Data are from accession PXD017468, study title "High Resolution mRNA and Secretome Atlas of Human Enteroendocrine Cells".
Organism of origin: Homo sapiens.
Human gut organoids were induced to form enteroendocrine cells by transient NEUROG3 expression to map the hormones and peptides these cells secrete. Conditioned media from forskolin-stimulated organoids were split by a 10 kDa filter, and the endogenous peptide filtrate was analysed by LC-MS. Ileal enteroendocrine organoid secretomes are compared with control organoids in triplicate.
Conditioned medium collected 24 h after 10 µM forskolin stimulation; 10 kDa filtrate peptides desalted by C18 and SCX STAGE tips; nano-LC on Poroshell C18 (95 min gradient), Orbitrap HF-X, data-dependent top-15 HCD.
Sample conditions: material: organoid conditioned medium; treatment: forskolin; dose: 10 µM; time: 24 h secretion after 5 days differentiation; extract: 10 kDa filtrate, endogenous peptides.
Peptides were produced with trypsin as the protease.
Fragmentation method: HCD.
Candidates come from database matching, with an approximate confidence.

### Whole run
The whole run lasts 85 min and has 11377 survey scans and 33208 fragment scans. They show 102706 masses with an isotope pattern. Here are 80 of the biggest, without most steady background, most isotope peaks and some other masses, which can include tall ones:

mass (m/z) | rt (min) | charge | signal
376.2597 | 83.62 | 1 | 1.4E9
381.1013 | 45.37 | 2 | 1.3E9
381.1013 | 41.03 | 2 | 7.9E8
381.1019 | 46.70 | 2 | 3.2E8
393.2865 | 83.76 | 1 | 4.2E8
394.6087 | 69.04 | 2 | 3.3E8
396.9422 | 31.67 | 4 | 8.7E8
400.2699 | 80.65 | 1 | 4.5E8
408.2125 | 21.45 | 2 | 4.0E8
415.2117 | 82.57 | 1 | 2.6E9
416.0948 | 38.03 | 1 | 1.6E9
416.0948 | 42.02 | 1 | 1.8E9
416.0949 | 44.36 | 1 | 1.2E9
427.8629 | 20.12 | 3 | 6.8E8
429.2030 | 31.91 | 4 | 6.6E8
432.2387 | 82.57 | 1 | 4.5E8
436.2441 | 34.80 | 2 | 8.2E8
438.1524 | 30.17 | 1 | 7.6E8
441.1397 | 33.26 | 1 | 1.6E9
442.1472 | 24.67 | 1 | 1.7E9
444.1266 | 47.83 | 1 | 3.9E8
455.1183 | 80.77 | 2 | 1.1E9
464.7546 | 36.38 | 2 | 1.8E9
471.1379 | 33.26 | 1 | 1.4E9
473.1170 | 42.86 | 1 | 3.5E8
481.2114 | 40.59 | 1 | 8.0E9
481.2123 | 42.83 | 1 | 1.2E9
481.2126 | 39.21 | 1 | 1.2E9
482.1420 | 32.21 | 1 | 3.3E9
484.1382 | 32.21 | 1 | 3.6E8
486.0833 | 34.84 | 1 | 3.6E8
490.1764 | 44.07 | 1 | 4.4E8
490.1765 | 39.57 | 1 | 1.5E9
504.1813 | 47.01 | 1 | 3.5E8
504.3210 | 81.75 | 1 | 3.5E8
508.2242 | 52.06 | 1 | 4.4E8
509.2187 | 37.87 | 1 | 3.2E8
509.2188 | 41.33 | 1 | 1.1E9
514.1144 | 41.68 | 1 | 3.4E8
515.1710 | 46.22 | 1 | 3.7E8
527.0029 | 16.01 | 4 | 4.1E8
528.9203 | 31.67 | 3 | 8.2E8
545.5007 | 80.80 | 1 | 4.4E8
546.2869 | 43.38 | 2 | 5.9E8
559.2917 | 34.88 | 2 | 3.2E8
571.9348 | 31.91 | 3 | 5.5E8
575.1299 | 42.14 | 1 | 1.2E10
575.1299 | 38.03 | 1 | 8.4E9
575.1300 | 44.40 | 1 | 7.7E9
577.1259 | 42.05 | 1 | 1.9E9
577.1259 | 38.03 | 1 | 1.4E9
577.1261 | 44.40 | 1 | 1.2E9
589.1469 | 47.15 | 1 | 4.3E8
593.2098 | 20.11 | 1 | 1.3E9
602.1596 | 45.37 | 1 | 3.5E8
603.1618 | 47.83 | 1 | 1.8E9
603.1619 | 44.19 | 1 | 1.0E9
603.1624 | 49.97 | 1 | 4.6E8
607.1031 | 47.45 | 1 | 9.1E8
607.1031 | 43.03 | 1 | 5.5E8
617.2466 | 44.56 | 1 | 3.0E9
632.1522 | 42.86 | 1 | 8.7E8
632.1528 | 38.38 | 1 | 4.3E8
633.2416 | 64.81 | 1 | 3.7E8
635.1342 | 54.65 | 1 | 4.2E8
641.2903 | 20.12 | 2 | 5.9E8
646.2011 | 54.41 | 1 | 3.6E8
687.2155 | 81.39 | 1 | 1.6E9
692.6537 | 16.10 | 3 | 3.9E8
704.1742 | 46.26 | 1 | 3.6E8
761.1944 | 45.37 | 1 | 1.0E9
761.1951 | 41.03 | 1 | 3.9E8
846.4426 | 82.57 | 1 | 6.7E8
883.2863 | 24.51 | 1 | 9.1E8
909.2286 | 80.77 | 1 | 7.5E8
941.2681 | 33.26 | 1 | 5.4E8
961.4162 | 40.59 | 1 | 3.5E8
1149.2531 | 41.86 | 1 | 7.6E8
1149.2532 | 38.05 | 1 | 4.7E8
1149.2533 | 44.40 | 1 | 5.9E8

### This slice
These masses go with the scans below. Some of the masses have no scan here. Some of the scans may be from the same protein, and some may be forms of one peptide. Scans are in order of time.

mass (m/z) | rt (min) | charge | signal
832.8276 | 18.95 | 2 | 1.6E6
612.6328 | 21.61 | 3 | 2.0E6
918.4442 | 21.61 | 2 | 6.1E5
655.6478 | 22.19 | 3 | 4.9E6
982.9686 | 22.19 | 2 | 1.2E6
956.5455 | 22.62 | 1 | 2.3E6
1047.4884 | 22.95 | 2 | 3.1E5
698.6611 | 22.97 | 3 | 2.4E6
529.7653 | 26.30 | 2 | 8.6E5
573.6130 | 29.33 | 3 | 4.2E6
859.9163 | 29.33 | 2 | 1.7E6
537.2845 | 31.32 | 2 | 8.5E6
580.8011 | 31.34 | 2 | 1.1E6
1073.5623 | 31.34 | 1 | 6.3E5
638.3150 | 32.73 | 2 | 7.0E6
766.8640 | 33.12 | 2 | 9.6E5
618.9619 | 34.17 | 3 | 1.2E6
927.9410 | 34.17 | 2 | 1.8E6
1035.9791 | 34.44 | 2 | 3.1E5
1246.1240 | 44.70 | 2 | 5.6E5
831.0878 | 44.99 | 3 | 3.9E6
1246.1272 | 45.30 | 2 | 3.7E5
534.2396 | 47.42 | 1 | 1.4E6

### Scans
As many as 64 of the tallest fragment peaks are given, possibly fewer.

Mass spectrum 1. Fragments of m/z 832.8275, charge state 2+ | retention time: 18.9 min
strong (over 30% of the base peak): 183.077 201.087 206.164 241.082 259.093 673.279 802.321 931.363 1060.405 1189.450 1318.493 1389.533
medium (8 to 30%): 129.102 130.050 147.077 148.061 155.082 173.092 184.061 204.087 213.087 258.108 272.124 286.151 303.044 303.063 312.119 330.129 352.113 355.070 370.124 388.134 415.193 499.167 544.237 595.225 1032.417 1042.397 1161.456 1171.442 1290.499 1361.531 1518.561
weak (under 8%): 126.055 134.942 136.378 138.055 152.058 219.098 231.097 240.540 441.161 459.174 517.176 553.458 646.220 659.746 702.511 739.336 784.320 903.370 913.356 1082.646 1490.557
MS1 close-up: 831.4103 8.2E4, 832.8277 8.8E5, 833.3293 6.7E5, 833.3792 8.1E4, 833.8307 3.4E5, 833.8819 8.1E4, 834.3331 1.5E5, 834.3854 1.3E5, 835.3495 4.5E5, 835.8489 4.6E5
What each peak is: 147.077 = y2 +AG, 286.151 = b2 +RE, 415.193 = b3 +E, 544.237 = b4 +E, 673.279 = b5 +E, 802.321 = b6 +E, 931.363 = b7 +E, 1060.405 = b8 +E, 1189.450 = b9 +E, 595.225 = b9²⁺, 1318.493 = b10 +E, 659.746 = b10²⁺, 1389.533 = b11 +A, 1518.561 = b12 +E, 258.108 = y3-H2O, 913.356 = b7-H2O, 1042.397 = b8-H2O, 1171.442 = b9-H2O, 903.370 = a7, 1032.417 = a8, 1161.456 = a9, 1290.499 = a10, 1361.531 = a11, 173.092 = int(EA-CO), 183.077 = int(EA-H2O), 201.087 = int(EA), 231.097 = int(EE-CO), 241.082 = int(EE-H2O), 259.093 = int(EE), 272.124 = int(AEA), 312.119 = int(EEA-H2O), 330.129 = int(EEA), 370.124 = int(EEE-H2O), 388.134 = int(EEE), 459.174 = int(EEEA), 517.176 = int(EEEE)
First choice: REEEEEEEEEAEAG
How sure: 0.99

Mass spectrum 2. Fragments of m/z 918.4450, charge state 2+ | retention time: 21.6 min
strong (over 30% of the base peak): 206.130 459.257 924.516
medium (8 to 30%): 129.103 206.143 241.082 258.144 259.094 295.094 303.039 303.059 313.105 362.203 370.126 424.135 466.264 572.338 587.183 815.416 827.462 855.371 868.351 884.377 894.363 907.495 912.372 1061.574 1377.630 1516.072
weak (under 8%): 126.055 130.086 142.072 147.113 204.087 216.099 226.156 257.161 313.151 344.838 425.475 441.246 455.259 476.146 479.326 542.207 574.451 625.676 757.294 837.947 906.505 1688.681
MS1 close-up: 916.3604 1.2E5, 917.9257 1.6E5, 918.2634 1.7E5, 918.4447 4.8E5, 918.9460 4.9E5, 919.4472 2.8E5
What each peak is: 147.113 = y1 +K, 362.203 = y3 +SQ, 459.257 = y4 +P, 572.338 = y5 +L, 827.462 = y8 +PAS, 924.516 = y9 +P, 1061.574 = y10 +H, 259.094 = b2 +EE, 912.372 = b8, 1377.630 = b13, 129.103 = y1-H2O, 130.086 = y1-NH3, 257.161 = y2-H2O, 258.144 = y2-NH3, 441.246 = y4-H2O, 906.505 = y9-H2O, 907.495 = y9-NH3, 241.082 = b2-H2O, 370.126 = b3-H2O, 542.207 = b5-H2O, 757.294 = b7-H2O, 894.363 = b8-H2O, 884.377 = a8, 216.099 = int(TN), 313.151 = int(PSQ), 466.264 = int(PPASL)
First choice: EEEATNTHPPASLPSQK
How sure: 0.99

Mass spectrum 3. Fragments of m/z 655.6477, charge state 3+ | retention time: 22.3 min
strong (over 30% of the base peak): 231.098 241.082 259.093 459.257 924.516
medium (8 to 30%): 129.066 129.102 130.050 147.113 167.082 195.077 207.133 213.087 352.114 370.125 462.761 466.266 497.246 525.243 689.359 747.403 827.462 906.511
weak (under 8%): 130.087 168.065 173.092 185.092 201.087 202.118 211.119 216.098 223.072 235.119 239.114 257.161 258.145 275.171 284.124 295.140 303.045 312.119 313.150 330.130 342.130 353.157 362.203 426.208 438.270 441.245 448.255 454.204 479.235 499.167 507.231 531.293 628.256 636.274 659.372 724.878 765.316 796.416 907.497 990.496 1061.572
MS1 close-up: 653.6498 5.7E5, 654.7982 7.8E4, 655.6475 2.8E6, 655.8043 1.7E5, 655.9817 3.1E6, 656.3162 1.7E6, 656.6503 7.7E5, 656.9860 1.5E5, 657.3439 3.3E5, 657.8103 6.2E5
Against scan 2, the neutral mass is about 129.05 Da heavier. Recurring here: scan 2's b2, y1, y3, y4, y8, y9 and y10.
What each peak is: 147.113 = y1 +K, 275.171 = y2 +Q, 362.203 = y3 +S, 459.257 = y4 +P, 659.372 = y6 +SL, 827.462 = y8 +PA, 924.516 = y9 +P, 462.761 = y9²⁺, 1061.572 = y10 +H, 531.293 = y10²⁺, 689.359 = y13²⁺ +TNT, 724.878 = y14²⁺ +A, 259.093 = b2 +EE, 129.102 = y1-H2O, 130.087 = y1-NH3, 257.161 = y2-H2O, 258.145 = y2-NH3, 173.092 = y3-NH3²⁺, 441.245 = y4-H2O, 906.511 = y9-H2O, 907.497 = y9-NH3, 241.082 = b2-H2O, 370.125 = b3-H2O, 499.167 = b4-H2O, 231.098 = a2, 167.082 = int(PS-H2O), 185.092 = int(PS), 201.087 = int(EA), 211.119 = int(TH-CO), 216.098 = int(TN), 235.119 = int(HP), 239.114 = int(TH), 295.140 = int(PSQ-H2O), 312.119 = int(EEA-H2O), 313.150 = int(PSQ), 330.130 = int(EEA), 353.157 = int(NTH), 454.204 = int(TNTH), 466.266 = int(PPASL)
First choice: EEEEATNTHPPASLPSQK
How sure: 0.99

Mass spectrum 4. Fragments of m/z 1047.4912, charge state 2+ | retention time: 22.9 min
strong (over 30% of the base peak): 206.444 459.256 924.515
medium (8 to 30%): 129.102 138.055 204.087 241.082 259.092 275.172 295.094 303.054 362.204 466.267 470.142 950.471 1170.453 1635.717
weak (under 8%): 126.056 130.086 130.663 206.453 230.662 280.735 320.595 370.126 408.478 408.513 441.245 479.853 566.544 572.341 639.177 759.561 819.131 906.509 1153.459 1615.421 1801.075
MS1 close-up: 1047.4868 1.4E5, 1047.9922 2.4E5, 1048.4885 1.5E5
Against scan 3, this peptide measures about 129.05 Da heavier. Shared peaks include scan 3's b2, y2, y3, y4 and y9.
What each peak is: 275.172 = y2 +QK, 362.204 = y3 +S, 459.256 = y4 +P, 572.341 = y5 +L, 924.515 = y9, 259.092 = b2 +EE, 1170.453 = b10, 1635.717 = b15, 129.102 = y1-H2O, 130.086 = y1-NH3, 441.245 = y4-H2O, 906.509 = y9-H2O, 241.082 = b2-H2O, 370.126 = b3-H2O, 466.267 = int(PPASL)
First choice: EEEEEATNTHPPASLPSQK
How sure: 0.90

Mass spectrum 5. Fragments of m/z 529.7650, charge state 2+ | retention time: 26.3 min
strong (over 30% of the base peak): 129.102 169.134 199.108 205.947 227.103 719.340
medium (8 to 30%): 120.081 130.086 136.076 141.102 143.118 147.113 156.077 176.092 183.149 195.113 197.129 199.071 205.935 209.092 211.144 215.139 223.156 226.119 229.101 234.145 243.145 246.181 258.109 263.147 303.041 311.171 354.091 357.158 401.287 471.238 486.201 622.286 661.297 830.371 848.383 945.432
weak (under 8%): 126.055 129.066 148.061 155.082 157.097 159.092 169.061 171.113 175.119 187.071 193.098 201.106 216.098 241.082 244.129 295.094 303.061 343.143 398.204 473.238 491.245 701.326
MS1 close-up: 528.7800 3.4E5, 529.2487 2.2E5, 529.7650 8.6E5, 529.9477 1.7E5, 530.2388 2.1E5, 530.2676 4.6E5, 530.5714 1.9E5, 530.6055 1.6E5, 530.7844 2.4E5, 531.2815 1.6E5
What each peak is: 147.113 = y1 +K, 234.145 = y2 +S, 491.245 = y4 +QE, 622.286 = y5 +M, 719.340 = y6 +P, 848.383 = y7 +E, 945.432 = y8 +P, 211.144 = b2 +LP, 129.102 = y1-H2O, 130.086 = y1-NH3, 473.238 = y4-H2O, 701.326 = y6-H2O, 830.371 = y7-H2O, 183.149 = a2, 357.158 = int(PMQ), 486.201 = int(EPMQ)
First choice: LPEPMQESK
How sure: 0.99

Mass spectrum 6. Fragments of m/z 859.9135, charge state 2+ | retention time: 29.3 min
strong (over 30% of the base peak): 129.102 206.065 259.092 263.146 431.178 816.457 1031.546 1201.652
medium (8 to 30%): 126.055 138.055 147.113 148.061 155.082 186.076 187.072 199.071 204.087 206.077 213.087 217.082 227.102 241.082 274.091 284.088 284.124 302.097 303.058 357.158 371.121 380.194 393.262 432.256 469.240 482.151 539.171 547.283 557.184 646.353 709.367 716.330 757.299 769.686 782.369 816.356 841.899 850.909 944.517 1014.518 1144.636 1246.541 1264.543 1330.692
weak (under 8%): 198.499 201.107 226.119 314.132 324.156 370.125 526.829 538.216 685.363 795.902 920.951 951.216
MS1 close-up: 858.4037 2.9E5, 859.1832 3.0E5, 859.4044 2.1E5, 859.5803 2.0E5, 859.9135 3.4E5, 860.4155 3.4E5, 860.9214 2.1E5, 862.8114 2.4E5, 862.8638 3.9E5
What each peak is: 147.113 = y1 +K, 432.256 = y3 +RE, 547.283 = y4 +D, 646.353 = y5 +V, 816.457 = y7 +GL, 944.517 = y8 +Q, 1031.546 = y9 +S, 1144.636 = y10 +L, 1201.652 = y11 +G, 1330.692 = y12 +E, 709.367 = y13²⁺ +S, 187.072 = b2 +EG, 302.097 = b3 +D, 129.102 = y1-H2O, 1014.518 = y9-NH3, 284.088 = b3-H2O, 371.121 = b4-H2O, 557.184 = b6-H2O, 757.299 = b8-H2O, 850.909 = precursor-H2O²⁺
First choice: EGDSEGLSQGLVDREK
How sure: 0.99

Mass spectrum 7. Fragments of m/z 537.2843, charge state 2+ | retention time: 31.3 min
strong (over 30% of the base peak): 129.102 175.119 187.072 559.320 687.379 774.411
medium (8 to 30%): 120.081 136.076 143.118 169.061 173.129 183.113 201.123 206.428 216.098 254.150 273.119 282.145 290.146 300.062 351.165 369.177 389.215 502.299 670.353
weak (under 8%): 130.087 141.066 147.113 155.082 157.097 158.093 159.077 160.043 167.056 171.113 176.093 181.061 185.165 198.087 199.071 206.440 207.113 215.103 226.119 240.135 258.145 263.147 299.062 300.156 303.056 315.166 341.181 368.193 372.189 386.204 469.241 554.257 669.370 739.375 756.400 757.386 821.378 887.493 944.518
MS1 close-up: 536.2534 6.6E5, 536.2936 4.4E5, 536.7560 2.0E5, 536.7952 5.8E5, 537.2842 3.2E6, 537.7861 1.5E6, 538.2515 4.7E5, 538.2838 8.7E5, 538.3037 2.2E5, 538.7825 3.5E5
What each peak is: 175.119 = y1 +R, 290.146 = y2 +D, 389.215 = y3 +V, 502.299 = y4 +L, 559.320 = y5 +G, 687.379 = y6 +Q, 774.411 = y7 +S, 887.493 = y8 +L, 944.518 = y9 +G, 187.072 = b2 +EG, 300.156 = b3 +L, 158.093 = y1-NH3, 273.119 = y2-NH3, 372.189 = y3-NH3, 669.370 = y6-H2O, 670.353 = y6-NH3, 756.400 = y7-H2O, 757.386 = y7-NH3, 169.061 = b2-H2O, 282.145 = b3-H2O, 369.177 = b4-H2O, 554.257 = b6-H2O, 159.077 = a2, 143.118 = int(GL-CO), 171.113 = int(GL), 173.129 = int(LS-CO), 183.113 = int(LS-H2O), 198.087 = int(SQ-H2O), 201.123 = int(LS), 215.103 = int(VD), 216.098 = int(SQ), 240.135 = int(GLS-H2O), 258.145 = int(GLS), 386.204 = int(GLSQ)
First choice: EGLSQGLVDR
How sure: 0.99

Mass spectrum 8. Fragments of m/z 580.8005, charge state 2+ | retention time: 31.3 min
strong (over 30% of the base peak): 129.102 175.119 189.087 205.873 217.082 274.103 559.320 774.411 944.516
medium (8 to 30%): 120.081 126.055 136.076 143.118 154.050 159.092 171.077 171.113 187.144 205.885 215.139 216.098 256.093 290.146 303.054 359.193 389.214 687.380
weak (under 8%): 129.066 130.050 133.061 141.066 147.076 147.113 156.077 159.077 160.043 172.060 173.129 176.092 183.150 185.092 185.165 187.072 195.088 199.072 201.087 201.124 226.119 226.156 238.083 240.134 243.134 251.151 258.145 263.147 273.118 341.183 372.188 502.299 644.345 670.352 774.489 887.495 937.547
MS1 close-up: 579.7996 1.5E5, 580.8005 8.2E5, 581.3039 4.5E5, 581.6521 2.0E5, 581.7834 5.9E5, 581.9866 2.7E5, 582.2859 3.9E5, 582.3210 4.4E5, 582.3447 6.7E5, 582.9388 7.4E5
Relative to scan 7, this peptide measures about 87.03 Da heavier. The two peak together, so the shorter may have broken off the longer in the ion source. The peaks in common include scan 7's y2, y3, y4, y5, y6, y7, y8 and y9. Moved by the same mass: scan 7's b2 to 274.103 (b3 here).
What each peak is: 175.119 = y1 +R, 290.146 = y2 +D, 389.214 = y3 +V, 502.299 = y4 +L, 559.320 = y5 +G, 687.380 = y6 +Q, 774.411 = y7 +S, 887.495 = y8 +L, 944.516 = y9 +G, 217.082 = b2 +SE, 274.103 = b3 +G, 273.118 = y2-NH3, 372.188 = y3-NH3, 670.352 = y6-NH3, 199.072 = b2-H2O, 256.093 = b3-H2O, 189.087 = a2, 143.118 = int(GL-CO), 159.077 = int(EG-CO), 171.113 = int(GL), 173.129 = int(LS-CO), 187.072 = int(EG), 201.124 = int(LS), 216.098 = int(SQ), 240.134 = int(GLS-H2O), 258.145 = int(GLS)
First choice: SEGLSQGLVDR
How sure: 0.99

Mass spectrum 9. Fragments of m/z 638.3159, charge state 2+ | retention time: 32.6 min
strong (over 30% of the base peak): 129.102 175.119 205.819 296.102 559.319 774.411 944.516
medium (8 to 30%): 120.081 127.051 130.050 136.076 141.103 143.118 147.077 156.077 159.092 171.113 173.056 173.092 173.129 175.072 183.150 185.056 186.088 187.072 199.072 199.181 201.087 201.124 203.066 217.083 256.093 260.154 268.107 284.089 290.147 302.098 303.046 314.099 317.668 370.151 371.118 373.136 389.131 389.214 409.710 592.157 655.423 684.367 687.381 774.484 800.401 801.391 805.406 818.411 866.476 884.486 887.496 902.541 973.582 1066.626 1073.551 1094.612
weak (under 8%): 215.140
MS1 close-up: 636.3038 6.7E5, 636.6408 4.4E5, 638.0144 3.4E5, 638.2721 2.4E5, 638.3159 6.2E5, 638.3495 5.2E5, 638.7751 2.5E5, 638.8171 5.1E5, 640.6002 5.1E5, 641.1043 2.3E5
Relative to scan 8, this peptide measures about 115.03 Da heavier. The peaks in common include that scan's y1, y2, y3, y5, y6, y7, y8 and y9. Moved by the same mass: that scan's b3 to 389.131 (b4 here).
What each peak is: 175.119 = y1 +R, 290.147 = y2 +D, 389.214 = y3 +V, 559.319 = y5 +GL, 687.381 = y6 +Q, 774.411 = y7 +S, 887.496 = y8 +L, 944.516 = y9 +G, 1073.551 = y10 +E, 203.066 = b2 +DS, 389.131 = b4 +EG, 185.056 = b2-H2O, 314.099 = b3-H2O, 371.118 = b4-H2O, 175.072 = a2
First choice: DSEGLSQGLVDR
How sure: 0.99

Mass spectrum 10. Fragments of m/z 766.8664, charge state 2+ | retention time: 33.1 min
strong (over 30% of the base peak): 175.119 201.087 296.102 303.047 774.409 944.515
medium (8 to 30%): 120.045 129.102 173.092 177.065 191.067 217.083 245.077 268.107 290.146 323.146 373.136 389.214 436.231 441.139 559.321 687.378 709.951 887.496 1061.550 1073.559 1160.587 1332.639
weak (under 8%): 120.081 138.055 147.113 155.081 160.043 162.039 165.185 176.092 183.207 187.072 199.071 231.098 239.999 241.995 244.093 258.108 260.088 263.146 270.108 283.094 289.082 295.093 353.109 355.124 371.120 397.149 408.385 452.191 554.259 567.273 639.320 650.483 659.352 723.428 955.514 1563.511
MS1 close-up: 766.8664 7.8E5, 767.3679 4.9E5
Against scan 9, this peptide measures about 257.10 Da heavier. The peaks in common include that scan's y2, y3, y5, y6, y7, y8, y9 and y10.
What each peak is: 175.119 = y1 +R, 290.146 = y2 +D, 389.214 = y3 +V, 559.321 = y5 +GL, 687.378 = y6 +Q, 774.409 = y7 +S, 887.496 = y8 +L, 944.515 = y9 +G, 1073.559 = y10 +E, 1160.587 = y11 +S, 1332.639 = y13 +GD, 201.087 = b2 +AE, 258.108 = b3 +G, 373.136 = b4 +D, 355.124 = b4-H2O, 173.092 = a2, 187.072 = int(EG), 199.071 = int(SE-H2O), 217.083 = int(SE), 260.088 = int(GDS)
First choice: AEGDSEGLSQGLVDR
How sure: 0.99

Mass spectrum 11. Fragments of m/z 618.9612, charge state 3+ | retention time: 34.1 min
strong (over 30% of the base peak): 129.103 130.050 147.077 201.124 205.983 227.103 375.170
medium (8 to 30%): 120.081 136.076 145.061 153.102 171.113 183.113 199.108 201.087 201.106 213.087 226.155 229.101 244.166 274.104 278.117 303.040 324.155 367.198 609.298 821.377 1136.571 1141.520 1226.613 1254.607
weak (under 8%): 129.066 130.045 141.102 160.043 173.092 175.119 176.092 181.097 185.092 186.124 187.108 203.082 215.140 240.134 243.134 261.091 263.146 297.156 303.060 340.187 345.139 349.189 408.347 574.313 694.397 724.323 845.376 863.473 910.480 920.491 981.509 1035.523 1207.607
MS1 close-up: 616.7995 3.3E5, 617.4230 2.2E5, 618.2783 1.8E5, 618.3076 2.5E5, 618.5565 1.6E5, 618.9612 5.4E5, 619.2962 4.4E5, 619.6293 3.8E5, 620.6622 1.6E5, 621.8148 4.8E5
What each peak is: 147.077 = y1 +Q, 278.117 = y2 +M, 375.170 = y3 +P, 145.061 = b2 +SG, 274.104 = b3 +E, 345.139 = b4 +A, 845.376 = b9, 1141.520 = b12 +PQA, 1254.607 = b13 +L, 129.066 = y1-H2O, 130.050 = y1-NH3, 261.091 = y2-NH3, 1226.613 = a13, 297.156 = int(PQA), 324.155 = int(PEP), 340.187 = int(LPE)
First choice: SGEATDGARPQALPEPMQ
How sure: 0.99

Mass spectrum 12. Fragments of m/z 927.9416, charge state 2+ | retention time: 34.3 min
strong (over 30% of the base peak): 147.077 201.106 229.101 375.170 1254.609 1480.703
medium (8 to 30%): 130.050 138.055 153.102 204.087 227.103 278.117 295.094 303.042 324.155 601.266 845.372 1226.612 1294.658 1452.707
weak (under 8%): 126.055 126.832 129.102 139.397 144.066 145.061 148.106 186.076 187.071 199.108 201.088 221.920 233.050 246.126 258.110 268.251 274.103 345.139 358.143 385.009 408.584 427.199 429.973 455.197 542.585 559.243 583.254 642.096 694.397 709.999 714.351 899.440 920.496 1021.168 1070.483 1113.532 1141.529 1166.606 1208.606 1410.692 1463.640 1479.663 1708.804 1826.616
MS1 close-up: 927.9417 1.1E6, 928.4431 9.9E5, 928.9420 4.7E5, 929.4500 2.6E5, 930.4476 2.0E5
The same neutral mass as scan 11, in a different charge state and at about the same time. The peaks in common include that scan's b3, b4, b9, b12, b13, y1, y2 and y3.
What each peak is: 147.077 = y1 +Q, 278.117 = y2 +M, 375.170 = y3 +P, 601.266 = y5 +PE, 714.351 = y6 +L, 1166.606 = y10, 1294.658 = y12 +GA, 145.061 = b2 +SG, 274.103 = b3 +E, 345.139 = b4 +A, 845.372 = b9, 1070.483 = b11 +PQ, 1141.529 = b12 +A, 1254.609 = b13 +L, 1480.703 = b15 +PE, 1708.804 = b17 +PM, 130.050 = y1-NH3, 358.143 = y3-NH3, 583.254 = y5-H2O, 1113.532 = a12, 1226.612 = a13, 1452.707 = a15, 187.071 = int(GE), 199.108 = int(PE-CO), 201.088 = int(EA), 201.106 = int(PM-CO), 227.103 = int(PE), 229.101 = int(PM), 258.110 = int(GEA), 324.155 = int(PEP), 455.197 = int(PEPM)
First choice: SGEATDGARPQALPEPMQ
How sure: 0.99

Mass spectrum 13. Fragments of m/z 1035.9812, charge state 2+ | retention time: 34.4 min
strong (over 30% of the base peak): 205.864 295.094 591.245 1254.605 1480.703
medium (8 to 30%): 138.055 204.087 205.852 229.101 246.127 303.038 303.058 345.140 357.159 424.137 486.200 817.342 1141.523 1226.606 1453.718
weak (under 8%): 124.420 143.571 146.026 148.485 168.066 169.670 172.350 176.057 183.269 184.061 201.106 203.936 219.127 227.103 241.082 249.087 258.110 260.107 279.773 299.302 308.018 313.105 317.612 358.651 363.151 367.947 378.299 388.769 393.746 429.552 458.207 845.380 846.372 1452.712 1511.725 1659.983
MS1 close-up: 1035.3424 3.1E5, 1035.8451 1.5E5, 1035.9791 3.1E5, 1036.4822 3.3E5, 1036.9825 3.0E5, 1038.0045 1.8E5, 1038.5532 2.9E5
Relative to scan 12, the neutral mass is about 216.08 Da heavier. The peaks in common include that scan's b4, b9, b12, b13 and b15. Shifted by that mass: that scan's y1 to 363.151 (y3 here), y3 to 591.245 (y5 here), y5 to 817.342 (y7 here).
What each peak is: 363.151 = y3 +QES, 591.245 = y5 +PM, 817.342 = y7 +PE, 1453.718 = y13, 345.140 = b4, 845.380 = b9, 1141.523 = b12 +PQA, 1254.605 = b13 +L, 1480.703 = b15 +PE, 1226.606 = a13, 1452.712 = a15, 258.110 = int(GEA), 357.159 = int(PMQ), 486.200 = int(EPMQ)
First choice: SGEATDGARPQALPEPMQES
How sure: 0.90

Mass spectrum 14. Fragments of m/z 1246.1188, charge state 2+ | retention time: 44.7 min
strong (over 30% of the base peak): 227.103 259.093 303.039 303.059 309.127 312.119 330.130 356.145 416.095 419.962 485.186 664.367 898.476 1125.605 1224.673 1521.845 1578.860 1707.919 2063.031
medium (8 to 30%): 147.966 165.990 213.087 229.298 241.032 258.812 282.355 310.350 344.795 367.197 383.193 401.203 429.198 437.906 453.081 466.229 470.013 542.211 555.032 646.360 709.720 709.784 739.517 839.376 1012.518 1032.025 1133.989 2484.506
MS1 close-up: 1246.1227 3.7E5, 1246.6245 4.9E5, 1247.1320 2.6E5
What each peak is: 367.197 = y3 +GYK, 664.367 = y6 +PSL, 898.476 = y8 +PH, 1012.518 = y9 +N, 1125.605 = y10 +L, 1224.673 = y11 +V, 1521.845 = y14 +PTV, 1578.860 = y15 +G, 1707.919 = y16 +E, 2063.031 = y19 +PEE, 1032.025 = y19²⁺, 259.093 = b2 +EE, 330.130 = b3 +A, 429.198 = b4 +V, 646.360 = y6-H2O, 312.119 = b3-H2O, 401.203 = a4, 227.103 = int(PE), 356.145 = int(PEE), 485.186 = int(PEEE), 542.211 = int(PEEEG)
First choice: EEAVPEEEGPTVVLNPHPSLGYK
How sure: 0.90

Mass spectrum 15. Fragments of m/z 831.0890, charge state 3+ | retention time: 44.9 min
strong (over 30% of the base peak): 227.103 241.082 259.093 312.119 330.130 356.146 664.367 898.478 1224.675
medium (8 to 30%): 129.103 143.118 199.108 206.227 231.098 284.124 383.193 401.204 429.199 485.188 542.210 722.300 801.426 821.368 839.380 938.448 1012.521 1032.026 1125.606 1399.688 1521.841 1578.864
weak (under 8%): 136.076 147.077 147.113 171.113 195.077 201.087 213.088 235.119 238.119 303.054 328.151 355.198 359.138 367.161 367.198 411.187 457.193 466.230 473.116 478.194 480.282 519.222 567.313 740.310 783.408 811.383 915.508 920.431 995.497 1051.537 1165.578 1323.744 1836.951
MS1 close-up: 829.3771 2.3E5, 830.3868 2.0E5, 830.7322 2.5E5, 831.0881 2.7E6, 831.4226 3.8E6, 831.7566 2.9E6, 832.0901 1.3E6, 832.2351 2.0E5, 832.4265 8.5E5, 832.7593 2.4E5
The same neutral mass as scan 14, in a different charge state and at about the same time. The peaks in common include that scan's y6, y8, y9, y10, y11, y14, y15 and y19²⁺.
What each peak is: 147.113 = y1 +K, 367.198 = y3 +GY, 480.282 = y4 +L, 567.313 = y5 +S, 664.367 = y6 +P, 801.426 = y7 +H, 898.478 = y8 +P, 1012.521 = y9 +N, 1125.606 = y10 +L, 1224.675 = y11 +V, 1323.744 = y12 +V, 1521.841 = y14 +PT, 1578.864 = y15 +G, 1836.951 = y17 +EE, 1032.026 = y19²⁺ +PE, 259.093 = b2 +EE, 330.130 = b3 +A, 429.199 = b4 +V, 129.103 = y1-H2O, 147.077 = y2-NH3²⁺, 783.408 = y7-H2O, 995.497 = y9-NH3, 241.082 = b2-H2O, 312.119 = b3-H2O, 411.187 = b4-H2O, 231.098 = a2, 401.204 = a4, 143.118 = int(AV-CO), 171.113 = int(AV), 199.108 = int(PT), 201.087 = int(EA), 227.103 = int(PE), 235.119 = int(PH), 284.124 = int(EGP), 355.198 = int(GPTV), 356.146 = int(PEE), 485.188 = int(PEEE), 542.210 = int(PEEEG), 136.076 = imm(Y)
First choice: EEAVPEEEGPTVVLNPHPSLGYK
How sure: 0.99

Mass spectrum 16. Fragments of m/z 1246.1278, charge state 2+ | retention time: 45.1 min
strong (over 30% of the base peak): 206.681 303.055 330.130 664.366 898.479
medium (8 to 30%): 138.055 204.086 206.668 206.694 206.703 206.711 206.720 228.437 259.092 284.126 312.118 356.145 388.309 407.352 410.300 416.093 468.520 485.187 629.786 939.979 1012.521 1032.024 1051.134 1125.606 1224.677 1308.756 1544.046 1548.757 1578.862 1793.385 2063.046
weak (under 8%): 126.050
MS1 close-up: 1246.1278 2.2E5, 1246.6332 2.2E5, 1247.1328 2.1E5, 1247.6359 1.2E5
Same neutral mass as scan 15, at another charge and at about the same time. The peaks in common include scan 15's b3, y6, y8, y9, y10, y11, y15 and y19²⁺.
What each peak is: 664.366 = y6, 898.479 = y8 +PH, 1012.521 = y9 +N, 1125.606 = y10 +L, 1224.677 = y11 +V, 1578.862 = y15, 2063.046 = y19, 1032.024 = y19²⁺, 259.092 = b2 +EE, 330.130 = b3 +A, 312.118 = b3-H2O, 284.126 = int(EGP), 356.145 = int(PEE), 485.187 = int(PEEE)
First choice: EEAVPEEEGPTVVLNPHPSLGYK
How sure: 0.90

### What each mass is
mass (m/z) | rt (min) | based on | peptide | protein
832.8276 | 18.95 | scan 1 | REEEEEEEEEAEAG | CHGA
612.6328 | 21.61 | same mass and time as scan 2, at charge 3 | EEEATNTHPPASLPSQK | CHGA
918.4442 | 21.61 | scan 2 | EEEATNTHPPASLPSQK | CHGA
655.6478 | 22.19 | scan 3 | EEEEATNTHPPASLPSQK | CHGA
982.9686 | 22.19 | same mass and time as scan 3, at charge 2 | EEEEATNTHPPASLPSQK | CHGA
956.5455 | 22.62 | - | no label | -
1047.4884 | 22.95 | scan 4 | EEEEEATNTHPPASLPSQK | CHGA
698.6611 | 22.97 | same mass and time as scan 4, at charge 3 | EEEEEATNTHPPASLPSQK | CHGA
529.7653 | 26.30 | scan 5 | LPEPMQESK | CHGA
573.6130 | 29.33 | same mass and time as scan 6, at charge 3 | EGDSEGLSQGLVDREK | CHGA
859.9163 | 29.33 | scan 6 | EGDSEGLSQGLVDREK | CHGA
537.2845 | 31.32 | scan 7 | EGLSQGLVDR | CHGA
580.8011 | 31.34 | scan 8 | SEGLSQGLVDR | CHGA
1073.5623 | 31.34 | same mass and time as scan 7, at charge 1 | EGLSQGLVDR | CHGA
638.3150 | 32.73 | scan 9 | DSEGLSQGLVDR | CHGA
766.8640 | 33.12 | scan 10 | AEGDSEGLSQGLVDR | CHGA
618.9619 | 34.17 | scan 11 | SGEATDGARPQALPEPMQ | CHGA
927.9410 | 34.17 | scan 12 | SGEATDGARPQALPEPMQ | CHGA
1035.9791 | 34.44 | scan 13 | SGEATDGARPQALPEPMQES | CHGA
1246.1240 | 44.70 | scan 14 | EEAVPEEEGPTVVLNPHPSLGYK | CHGA
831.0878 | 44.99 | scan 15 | EEAVPEEEGPTVVLNPHPSLGYK | CHGA
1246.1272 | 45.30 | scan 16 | EEAVPEEEGPTVVLNPHPSLGYK | CHGA
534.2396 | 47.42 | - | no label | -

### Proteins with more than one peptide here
- Scans 1, 2, 3, 4, 5, 6, 7, 8, 9, 10, 11, 12, 13, 14, 15 and 16: 13 peptides of Chromogranin-A (CHGA, P10645). These scans cover residues 142-162, 175-193, 199-215 and 227-263 of its 457 residues.